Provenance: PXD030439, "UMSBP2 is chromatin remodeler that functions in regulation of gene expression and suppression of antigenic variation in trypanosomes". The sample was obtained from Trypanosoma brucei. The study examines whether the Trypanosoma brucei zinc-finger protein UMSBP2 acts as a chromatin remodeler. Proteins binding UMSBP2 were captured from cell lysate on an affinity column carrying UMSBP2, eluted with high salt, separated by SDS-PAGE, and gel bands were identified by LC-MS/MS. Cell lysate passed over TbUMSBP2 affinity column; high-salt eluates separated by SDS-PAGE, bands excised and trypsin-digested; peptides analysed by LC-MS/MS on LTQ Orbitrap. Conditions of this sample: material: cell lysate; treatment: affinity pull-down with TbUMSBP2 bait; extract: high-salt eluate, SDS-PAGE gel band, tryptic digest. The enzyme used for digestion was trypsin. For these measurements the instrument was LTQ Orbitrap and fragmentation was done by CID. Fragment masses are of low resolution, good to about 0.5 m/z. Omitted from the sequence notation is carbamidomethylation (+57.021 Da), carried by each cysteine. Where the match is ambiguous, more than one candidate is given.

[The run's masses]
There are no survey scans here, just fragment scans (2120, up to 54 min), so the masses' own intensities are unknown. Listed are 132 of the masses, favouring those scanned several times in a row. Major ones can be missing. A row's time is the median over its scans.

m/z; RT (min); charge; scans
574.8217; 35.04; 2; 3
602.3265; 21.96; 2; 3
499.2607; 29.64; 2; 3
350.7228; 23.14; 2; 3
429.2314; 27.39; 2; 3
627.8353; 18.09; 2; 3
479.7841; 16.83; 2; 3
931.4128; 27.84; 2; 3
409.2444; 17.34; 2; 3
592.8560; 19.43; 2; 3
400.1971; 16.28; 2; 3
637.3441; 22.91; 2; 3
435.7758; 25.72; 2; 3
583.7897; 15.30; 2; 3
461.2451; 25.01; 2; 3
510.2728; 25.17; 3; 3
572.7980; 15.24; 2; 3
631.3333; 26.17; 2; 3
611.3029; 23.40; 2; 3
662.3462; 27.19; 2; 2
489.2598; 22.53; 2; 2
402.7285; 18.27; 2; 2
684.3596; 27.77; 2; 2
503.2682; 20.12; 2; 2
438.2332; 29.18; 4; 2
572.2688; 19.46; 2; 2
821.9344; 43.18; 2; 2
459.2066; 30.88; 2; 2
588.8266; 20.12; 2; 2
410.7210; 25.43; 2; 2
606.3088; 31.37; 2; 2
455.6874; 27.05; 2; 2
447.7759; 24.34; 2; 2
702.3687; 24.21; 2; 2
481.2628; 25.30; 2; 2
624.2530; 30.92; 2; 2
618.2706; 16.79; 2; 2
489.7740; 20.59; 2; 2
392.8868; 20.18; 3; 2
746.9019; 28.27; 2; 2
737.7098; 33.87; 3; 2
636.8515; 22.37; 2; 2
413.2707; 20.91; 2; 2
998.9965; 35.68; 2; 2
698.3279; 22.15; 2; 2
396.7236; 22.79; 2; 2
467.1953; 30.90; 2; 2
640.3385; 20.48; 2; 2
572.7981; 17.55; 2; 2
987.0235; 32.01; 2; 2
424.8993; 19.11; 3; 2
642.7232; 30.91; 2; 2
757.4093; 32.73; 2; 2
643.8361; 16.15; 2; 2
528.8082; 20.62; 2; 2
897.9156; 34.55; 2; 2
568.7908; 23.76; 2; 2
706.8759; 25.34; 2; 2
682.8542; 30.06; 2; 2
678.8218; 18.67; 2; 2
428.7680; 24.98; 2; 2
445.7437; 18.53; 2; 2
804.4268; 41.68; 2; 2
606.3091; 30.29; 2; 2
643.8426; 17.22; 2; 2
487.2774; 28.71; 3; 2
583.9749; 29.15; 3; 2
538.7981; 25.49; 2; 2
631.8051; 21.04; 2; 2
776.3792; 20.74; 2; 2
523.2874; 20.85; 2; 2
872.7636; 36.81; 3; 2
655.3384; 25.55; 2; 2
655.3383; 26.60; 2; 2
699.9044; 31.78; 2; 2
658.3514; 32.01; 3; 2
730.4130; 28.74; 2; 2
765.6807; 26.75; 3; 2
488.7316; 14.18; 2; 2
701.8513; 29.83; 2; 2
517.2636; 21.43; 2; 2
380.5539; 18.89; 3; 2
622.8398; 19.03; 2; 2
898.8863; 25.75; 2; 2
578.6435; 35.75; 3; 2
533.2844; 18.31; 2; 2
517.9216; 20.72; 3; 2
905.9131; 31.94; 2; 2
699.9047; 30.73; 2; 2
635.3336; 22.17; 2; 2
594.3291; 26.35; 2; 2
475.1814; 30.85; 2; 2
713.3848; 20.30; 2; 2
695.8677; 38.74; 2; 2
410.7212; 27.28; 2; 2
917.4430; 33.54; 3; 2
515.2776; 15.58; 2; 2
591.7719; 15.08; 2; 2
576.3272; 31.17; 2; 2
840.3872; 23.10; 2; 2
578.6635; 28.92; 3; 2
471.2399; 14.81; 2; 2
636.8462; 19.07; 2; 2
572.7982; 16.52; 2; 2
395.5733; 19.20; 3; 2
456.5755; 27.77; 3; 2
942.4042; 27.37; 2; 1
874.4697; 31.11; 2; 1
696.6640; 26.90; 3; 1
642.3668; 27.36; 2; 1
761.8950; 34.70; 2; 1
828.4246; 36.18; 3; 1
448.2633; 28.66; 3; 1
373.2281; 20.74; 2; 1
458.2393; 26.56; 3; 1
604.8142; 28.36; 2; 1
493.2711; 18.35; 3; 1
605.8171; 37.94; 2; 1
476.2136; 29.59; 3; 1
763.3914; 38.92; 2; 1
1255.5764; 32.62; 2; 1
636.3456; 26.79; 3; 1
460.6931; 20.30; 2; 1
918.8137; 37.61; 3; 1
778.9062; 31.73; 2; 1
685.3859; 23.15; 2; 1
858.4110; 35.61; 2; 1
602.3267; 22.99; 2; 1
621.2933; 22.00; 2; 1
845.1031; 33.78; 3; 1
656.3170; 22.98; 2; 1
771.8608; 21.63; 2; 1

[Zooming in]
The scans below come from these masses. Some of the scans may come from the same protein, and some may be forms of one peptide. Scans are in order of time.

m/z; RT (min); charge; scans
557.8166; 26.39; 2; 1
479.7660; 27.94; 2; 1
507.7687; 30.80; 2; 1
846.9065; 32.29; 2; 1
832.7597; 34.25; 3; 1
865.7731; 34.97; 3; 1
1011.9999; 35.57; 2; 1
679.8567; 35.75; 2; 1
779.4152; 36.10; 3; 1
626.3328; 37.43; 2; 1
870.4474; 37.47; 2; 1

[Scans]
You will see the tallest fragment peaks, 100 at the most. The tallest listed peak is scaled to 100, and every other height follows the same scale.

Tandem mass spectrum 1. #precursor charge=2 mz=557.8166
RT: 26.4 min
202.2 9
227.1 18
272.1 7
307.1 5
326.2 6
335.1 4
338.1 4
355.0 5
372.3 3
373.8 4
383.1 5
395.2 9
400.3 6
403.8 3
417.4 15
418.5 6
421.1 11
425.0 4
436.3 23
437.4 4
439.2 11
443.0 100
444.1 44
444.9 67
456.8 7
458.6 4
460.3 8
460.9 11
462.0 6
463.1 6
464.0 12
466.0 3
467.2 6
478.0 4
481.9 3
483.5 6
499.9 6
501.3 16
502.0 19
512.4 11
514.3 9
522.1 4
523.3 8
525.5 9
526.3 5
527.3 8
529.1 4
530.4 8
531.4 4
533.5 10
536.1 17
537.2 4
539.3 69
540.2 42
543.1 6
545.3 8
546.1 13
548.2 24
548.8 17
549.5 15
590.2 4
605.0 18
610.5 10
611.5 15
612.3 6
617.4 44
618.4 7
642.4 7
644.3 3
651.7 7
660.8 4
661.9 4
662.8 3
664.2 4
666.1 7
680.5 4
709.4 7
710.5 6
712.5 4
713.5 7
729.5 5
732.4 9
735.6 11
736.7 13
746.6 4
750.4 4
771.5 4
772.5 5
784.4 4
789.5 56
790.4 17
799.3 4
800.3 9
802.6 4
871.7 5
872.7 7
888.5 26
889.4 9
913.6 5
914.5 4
Candidates:
1. (ac)-AIVGDSLNKR (confidence 99%)
Peak identities:
  227.1 b2
  326.2 b3
  395.2 y7++
  400.3 y3-NH3
  417.4 y3
  444.9 y8++
  501.3 y9++
  512.4 y4-H2O
  530.4 y4
  531.4 y4 iso1
  548.8 prec-H2O++
  617.4 y5
  618.4 y5 iso1
  732.4 y6
  771.5 y7-H2O
  789.5 y7
  790.4 y7 iso1
  888.5 y8
  889.4 y8 iso1

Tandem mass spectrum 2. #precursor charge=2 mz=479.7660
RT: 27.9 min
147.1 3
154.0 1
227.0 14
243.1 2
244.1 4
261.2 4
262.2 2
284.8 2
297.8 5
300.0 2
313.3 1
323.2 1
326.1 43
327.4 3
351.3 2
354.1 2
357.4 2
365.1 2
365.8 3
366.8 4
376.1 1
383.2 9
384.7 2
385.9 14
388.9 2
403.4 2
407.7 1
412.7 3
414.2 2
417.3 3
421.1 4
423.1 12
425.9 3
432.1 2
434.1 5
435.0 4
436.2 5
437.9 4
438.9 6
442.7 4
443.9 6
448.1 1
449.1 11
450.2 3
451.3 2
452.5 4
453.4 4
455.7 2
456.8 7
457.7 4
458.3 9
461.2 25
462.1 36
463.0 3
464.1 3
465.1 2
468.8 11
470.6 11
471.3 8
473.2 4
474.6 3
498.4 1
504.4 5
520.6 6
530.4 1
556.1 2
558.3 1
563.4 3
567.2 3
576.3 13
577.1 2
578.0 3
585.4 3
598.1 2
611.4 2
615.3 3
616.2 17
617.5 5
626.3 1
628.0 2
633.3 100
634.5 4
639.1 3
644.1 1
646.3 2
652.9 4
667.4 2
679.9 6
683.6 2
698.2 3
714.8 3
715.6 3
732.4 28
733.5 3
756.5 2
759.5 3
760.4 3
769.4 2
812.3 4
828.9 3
Relative to scan 1, the neutral mass is about 156.10 Da lighter. The peaks in common include scan 1's b2 and b3. Shifted by that mass: scan 1's y3 to 261.2 (y2 here), y5 to 461.2 (y4 here), y6 to 576.3 (y5 here), y7 to 633.3 (y6 here), y8 to 732.4 (y7 here).
Candidates:
1. (ac)-AIVGDSLNK (confidence 99%)
Peak identities:
  147.1 y1
  227.0 b2
  261.2 y2
  326.1 b3
  383.2 b4
  423.1 y8++
  461.2 y4
  470.6 prec-H2O++
  567.2 b6-H2O
  576.3 y5
  585.4 b6
  615.3 y6-H2O
  616.2 y6-NH3
  633.3 y6
  732.4 y7
  733.5 y7 iso1
  812.3 b8

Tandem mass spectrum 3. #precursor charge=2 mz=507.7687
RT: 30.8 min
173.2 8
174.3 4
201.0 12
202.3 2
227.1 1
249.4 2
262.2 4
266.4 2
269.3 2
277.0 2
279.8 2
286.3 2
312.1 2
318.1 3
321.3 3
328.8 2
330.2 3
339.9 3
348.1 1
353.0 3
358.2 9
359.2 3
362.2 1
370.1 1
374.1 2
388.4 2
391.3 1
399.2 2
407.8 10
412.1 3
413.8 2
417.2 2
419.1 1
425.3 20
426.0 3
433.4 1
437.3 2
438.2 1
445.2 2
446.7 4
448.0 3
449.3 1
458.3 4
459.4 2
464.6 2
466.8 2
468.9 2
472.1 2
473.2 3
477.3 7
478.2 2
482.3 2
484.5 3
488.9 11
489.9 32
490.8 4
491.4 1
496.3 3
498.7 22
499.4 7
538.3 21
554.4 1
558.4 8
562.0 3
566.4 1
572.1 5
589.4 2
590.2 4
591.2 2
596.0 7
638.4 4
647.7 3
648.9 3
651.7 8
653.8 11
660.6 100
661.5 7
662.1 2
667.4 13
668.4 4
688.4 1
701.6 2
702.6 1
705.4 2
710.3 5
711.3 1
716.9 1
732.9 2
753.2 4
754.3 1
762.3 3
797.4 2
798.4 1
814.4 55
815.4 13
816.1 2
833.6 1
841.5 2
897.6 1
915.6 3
Candidates:
1. VTFELYSR (confidence 99%)
Peak identities:
  173.2 a2
  201.0 b2
  262.2 y2
  330.2 b3-H2O
  407.8 y6++
  425.3 y3
  477.3 b4
  478.2 b4 iso1
  498.7 prec-H2O++
  538.3 y4
  667.4 y5
  668.4 y5 iso1
  797.4 y6-NH3
  798.4 y6-NH3 iso1
  814.4 y6
  815.4 y6 iso1

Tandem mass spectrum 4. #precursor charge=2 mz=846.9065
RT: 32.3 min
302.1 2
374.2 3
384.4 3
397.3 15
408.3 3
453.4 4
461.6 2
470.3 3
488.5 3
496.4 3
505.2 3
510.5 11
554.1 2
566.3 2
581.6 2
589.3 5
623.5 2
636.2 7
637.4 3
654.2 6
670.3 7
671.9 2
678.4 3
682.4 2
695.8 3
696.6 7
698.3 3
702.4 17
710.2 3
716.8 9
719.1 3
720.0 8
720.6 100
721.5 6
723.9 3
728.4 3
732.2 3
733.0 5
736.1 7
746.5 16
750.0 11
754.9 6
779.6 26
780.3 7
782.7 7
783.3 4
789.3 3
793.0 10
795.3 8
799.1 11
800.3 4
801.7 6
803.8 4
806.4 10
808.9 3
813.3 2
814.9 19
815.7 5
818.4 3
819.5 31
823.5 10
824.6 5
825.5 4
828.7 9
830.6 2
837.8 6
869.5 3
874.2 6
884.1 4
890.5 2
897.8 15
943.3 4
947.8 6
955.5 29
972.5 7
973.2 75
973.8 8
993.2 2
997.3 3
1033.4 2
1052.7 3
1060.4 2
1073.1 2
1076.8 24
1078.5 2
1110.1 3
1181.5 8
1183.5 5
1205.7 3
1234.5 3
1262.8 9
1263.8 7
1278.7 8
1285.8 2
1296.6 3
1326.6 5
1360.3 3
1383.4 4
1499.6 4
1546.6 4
Candidates:
1. DADEGEEQVPILSYK (confidence 99%)
Peak identities:
  302.1 b3
  397.3 y3
  470.3 b5-H2O
  510.5 y4
  589.3 a6
  623.5 y5
  720.6 y6
  721.5 y6 iso1
  728.4 b7-H2O
  746.5 b7
  801.7 y7-H2O
  819.5 y7
  947.8 y8
  955.5 b9-H2O
  973.2 b9
  1052.7 b10-H2O
  1076.8 y9
  1205.7 y10
  1262.8 y11
  1263.8 y11 iso1
  1278.7 b12-H2O

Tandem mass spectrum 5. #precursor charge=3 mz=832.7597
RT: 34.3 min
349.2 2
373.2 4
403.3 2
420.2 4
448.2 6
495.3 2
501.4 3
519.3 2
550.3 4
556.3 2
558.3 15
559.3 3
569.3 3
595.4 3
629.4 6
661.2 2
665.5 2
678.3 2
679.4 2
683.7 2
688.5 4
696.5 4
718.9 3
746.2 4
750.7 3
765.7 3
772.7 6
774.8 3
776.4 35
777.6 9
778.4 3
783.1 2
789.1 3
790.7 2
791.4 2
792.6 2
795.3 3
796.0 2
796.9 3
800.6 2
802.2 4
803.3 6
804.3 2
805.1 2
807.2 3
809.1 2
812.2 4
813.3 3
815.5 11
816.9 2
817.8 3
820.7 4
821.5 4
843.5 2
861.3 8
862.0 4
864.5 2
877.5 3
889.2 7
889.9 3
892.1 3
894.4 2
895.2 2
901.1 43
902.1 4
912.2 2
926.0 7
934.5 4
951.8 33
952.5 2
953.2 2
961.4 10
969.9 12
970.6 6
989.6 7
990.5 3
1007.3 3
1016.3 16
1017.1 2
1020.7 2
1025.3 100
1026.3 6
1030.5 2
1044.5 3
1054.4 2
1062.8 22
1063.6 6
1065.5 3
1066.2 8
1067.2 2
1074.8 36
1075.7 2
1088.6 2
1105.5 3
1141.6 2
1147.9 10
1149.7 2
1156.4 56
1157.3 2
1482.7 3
Candidates:
1. GQYVFTPAGDVEKNTLFAGQPTR (confidence 99%)
Peak identities:
  349.2 b3
  373.2 y3
  448.2 b4
  558.3 y5
  559.3 y5 iso1
  629.4 y6
  776.4 y7
  777.6 y7 iso1
  861.3 b16++
  864.5 b8
  901.1 y17++
  934.5 b17++
  951.8 y18++
  961.4 b18-NH3++ or b18-H2O++
  969.9 b18++
  1016.3 y19-H2O++
  1025.3 y19++
  1062.8 b20++
  1074.8 y20++
  1147.9 y21-NH3++
  1156.4 y21++

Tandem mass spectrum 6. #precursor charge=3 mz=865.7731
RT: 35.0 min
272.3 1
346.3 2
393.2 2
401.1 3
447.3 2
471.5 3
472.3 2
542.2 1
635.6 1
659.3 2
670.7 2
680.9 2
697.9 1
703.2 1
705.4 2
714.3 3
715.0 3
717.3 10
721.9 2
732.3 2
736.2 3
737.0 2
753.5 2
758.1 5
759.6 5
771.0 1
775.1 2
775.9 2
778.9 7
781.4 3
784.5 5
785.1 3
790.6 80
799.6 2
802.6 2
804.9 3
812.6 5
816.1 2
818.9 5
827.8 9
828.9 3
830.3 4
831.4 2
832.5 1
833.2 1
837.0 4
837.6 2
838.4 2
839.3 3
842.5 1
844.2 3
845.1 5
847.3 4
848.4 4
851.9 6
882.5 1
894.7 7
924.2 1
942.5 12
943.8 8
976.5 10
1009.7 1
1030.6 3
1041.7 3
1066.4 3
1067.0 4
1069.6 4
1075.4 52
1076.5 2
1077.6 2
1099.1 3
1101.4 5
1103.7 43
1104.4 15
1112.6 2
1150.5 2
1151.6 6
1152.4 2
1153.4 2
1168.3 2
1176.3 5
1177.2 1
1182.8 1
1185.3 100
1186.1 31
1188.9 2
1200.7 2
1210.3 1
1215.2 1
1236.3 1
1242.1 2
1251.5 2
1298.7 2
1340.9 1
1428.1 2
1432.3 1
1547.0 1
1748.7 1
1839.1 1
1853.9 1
Candidates:
1. ILYGPTYSSVTDRLSPITDDEPR (confidence 99%)
Peak identities:
  401.1 y3
  447.3 b4
  714.3 y6-H2O
  717.3 y19+++
  732.3 y6
  736.2 y20+++
  758.1 y13++
  790.6 y21+++
  827.8 b15++
  894.7 y16++
  942.5 y8
  976.5 y17++
  1075.4 y19++
  1103.7 y20++
  1185.3 y21++

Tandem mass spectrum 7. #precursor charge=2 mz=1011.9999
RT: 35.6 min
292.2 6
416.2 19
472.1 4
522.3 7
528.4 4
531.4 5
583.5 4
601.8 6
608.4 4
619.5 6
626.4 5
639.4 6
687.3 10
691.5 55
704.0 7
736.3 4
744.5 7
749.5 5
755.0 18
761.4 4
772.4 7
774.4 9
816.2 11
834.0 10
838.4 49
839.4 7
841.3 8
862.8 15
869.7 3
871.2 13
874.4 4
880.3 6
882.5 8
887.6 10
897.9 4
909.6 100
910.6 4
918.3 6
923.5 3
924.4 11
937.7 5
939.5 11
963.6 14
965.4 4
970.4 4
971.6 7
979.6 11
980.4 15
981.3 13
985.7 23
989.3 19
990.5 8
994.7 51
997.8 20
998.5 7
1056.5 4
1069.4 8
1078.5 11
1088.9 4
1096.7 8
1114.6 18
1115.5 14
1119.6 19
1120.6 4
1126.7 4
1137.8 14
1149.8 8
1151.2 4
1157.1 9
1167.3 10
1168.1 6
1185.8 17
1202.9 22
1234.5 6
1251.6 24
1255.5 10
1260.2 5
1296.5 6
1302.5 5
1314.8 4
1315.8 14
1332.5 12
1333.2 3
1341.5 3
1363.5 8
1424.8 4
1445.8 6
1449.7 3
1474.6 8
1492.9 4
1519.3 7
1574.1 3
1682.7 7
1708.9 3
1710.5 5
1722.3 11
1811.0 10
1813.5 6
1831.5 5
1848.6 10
Candidates:
1. VLETLSEDQVAFCDQLR (confidence 99%)
Peak identities:
  416.2 y3
  528.4 a5
  531.4 y4
  691.5 y5
  744.5 a7
  772.4 b7
  838.4 y6
  839.4 y6 iso1
  887.6 b8
  909.6 y7
  910.6 y7 iso1
  998.5 b9-NH3
  1096.7 b10-H2O
  1114.6 b10
  1115.5 b10 iso1
  1119.6 y9-NH3
  1120.6 y9-NH3 iso1
  1185.8 b11
  1234.5 y10-NH3
  1251.6 y10
  1314.8 b12-H2O
  1332.5 b12
  1449.7 y12-H2O
  1474.6 b13-H2O
  1492.9 b13
  1811.0 y15
  1848.6 b16

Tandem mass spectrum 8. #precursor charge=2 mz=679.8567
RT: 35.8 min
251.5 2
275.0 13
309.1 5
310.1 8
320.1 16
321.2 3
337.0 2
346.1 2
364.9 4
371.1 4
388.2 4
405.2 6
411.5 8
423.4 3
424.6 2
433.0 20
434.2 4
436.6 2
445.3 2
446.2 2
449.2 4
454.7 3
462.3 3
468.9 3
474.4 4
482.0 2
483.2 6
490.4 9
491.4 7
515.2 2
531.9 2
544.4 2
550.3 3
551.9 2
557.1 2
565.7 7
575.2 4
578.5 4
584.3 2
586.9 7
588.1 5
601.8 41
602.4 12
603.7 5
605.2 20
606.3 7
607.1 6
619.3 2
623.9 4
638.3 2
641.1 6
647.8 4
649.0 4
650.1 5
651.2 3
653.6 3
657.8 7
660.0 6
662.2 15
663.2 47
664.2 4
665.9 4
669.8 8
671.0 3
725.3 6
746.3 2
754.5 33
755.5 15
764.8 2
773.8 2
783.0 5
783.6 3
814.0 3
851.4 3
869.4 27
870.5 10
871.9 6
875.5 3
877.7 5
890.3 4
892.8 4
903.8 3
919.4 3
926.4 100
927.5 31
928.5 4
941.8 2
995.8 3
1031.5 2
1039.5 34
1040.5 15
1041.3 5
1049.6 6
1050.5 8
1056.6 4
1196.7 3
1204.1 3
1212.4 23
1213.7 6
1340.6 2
Candidates:
1. GVYIGDPSFLYK (confidence 99%)
Peak identities:
  310.1 y2
  320.1 b3
  423.4 y3
  433.0 b4
  462.3 a5
  490.4 b5
  601.8 y10++
  605.2 b6
  606.3 b6 iso1
  754.5 y6
  755.5 y6 iso1
  851.4 y7-H2O
  869.4 y7
  870.5 y7 iso1
  926.4 y8
  927.5 y8 iso1
  1031.5 b10-H2O
  1039.5 y9
  1040.5 y9 iso1
  1049.6 b10
  1212.4 b11

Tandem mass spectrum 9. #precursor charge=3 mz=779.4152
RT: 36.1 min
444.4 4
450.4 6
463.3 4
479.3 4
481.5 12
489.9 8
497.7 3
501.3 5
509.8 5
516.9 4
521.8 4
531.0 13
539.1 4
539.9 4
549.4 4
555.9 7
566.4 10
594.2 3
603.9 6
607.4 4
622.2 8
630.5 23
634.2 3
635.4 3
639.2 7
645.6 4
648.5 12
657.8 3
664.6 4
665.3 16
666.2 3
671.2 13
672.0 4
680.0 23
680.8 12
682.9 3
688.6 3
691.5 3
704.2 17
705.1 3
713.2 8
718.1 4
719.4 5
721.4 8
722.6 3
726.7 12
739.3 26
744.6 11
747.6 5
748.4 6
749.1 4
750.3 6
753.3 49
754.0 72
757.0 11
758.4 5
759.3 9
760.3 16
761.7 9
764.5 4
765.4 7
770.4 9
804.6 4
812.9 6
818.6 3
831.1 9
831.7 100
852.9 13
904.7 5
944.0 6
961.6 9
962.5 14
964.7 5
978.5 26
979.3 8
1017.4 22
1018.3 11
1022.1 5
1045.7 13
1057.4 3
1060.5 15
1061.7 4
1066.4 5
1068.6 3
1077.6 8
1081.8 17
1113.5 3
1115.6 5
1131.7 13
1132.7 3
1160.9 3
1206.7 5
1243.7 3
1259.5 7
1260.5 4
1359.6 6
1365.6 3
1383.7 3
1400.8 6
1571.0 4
Candidates:
1. VTGVRGDYLVAQVM(ox)PNGLFGAR (confidence 99%)
Peak identities:
  450.4 y4
  481.5 b9++
  531.0 b10++
  566.4 b11++
  630.5 b12++
  671.2 b13-H2O++
  680.0 b13++
  688.6 y13++
  744.6 b14-H2O++
  753.3 b14++
  831.7 y8
  944.0 b18++
  961.6 b9
  978.5 y9
  979.3 y9 iso1
  1060.5 b10 or y10-NH3
  1068.6 y20++
  1077.6 y10
  1081.8 b21++
  1131.7 b11
  1132.7 b11 iso1

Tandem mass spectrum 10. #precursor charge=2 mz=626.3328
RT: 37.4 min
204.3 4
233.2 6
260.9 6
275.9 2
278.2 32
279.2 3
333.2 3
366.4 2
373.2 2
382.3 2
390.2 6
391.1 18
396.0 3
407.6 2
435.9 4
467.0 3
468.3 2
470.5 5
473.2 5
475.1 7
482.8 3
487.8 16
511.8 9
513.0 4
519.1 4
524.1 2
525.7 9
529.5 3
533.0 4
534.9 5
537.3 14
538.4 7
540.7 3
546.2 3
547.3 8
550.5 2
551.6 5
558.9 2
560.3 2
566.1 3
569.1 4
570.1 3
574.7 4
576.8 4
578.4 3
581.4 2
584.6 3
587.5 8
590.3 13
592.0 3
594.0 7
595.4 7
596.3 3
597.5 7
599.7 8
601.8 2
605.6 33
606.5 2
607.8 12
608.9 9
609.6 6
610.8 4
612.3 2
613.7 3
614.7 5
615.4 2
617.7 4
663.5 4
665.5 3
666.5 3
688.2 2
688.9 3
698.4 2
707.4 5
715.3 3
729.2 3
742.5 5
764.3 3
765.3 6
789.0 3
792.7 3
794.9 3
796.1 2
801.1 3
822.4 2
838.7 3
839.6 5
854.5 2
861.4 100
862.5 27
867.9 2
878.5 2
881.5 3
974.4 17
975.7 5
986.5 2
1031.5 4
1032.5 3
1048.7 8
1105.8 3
Candidates:
1. YNLPVQFWGK (confidence 99%)
Peak identities:
  278.2 b2
  390.2 y3
  391.1 b3
  487.8 y8++
  537.3 y4
  698.4 b6-NH3
  715.3 b6
  764.3 y6
  861.4 y7
  974.4 y8
  1031.5 b8-NH3
  1032.5 b8-NH3 iso1

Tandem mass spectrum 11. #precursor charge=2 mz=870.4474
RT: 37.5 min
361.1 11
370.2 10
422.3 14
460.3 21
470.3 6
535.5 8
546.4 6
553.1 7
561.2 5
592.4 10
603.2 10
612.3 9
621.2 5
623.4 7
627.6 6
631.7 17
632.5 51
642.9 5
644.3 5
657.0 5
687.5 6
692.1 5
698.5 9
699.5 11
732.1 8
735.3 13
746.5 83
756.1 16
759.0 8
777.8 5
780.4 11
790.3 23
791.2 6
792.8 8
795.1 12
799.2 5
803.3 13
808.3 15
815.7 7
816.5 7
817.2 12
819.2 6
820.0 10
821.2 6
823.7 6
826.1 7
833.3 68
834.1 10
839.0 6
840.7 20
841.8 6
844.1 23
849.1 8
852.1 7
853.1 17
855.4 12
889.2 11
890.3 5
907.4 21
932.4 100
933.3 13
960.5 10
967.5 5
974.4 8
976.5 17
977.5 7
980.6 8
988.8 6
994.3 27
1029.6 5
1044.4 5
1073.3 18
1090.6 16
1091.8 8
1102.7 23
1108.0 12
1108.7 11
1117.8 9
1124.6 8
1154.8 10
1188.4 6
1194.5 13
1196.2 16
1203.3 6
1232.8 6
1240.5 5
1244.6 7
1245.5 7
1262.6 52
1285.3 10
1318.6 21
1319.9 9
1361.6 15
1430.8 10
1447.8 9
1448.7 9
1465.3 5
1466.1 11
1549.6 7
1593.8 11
Candidates:
1. NYTVCGLVSNPLFQK (confidence 99%)
Peak identities:
  361.1 b3-H2O
  422.3 y3
  460.3 b4-H2O
  621.2 b5-NH3
  631.7 y11++
  632.5 y5
  732.1 y13++
  746.5 y6
  790.3 b7-H2O
  808.3 b7
  816.5 y7-NH3
  833.3 y7
  889.2 b8-H2O
  907.4 b8
  932.4 y8
  933.3 y8 iso1
  976.5 b9-H2O
  994.3 b9
  1090.6 b10-H2O
  1091.8 b10-H2O iso1
  1102.7 y10
  1188.4 b11-NH3
  1244.6 y11-H2O
  1245.5 y11-NH3
  1262.6 y11
  1318.6 b12
  1361.6 y12
  1593.8 b14

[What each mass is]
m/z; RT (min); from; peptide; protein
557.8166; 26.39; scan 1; (ac)-AIVGDSLNKR; Cyclophilin type peptidyl-prolyl cis-trans isomerase, putative (Q38FI6)
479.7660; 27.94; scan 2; (ac)-AIVGDSLNK; Cyclophilin type peptidyl-prolyl cis-trans isomerase, putative (Q38FI6)
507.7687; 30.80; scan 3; VTFELYSR; Cyclophilin type peptidyl-prolyl cis-trans isomerase, putative (Q38FI6)
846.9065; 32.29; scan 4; DADEGEEQVPILSYK; Cyclophilin type peptidyl-prolyl cis-trans isomerase, putative (Q38FI6)
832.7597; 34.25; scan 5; GQYVFTPAGDVEKNTLFAGQPTR; Tb08.12O16.380
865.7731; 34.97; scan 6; ILYGPTYSSVTDRLSPITDDEPR; Tb08.12O16.380
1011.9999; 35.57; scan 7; VLETLSEDQVAFCDQLR; Tb08.12O16.380
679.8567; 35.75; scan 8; GVYIGDPSFLYK; Tb08.12O16.380
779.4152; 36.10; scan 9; VTGVRGDYLVAQVM(ox)PNGLFGAR; Tb08.12O16.380
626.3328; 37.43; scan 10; YNLPVQFWGK; Tb08.12O16.380
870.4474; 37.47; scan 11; NYTVCGLVSNPLFQK; Cyclophilin type peptidyl-prolyl cis-trans isomerase, putative (Q38FI6)

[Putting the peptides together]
- Scans 1, 2, 3, 4 and 11: 5 peptides of Cyclophilin type peptidyl-prolyl cis-trans isomerase, putative (Tb09.160.2070, Q38FI6). These scans cover residues 2-11, 13-27, 157-164 and 184-198 of its 318 residues.
- Scans 5, 6, 7, 8, 9 and 10: 6 peptides of Radial spoke protein RSP9 (Tb08.12O16.380, Q57YF0). These scans cover residues 37-68, 82-110, 213-235 and 257-279 of its 333 residues.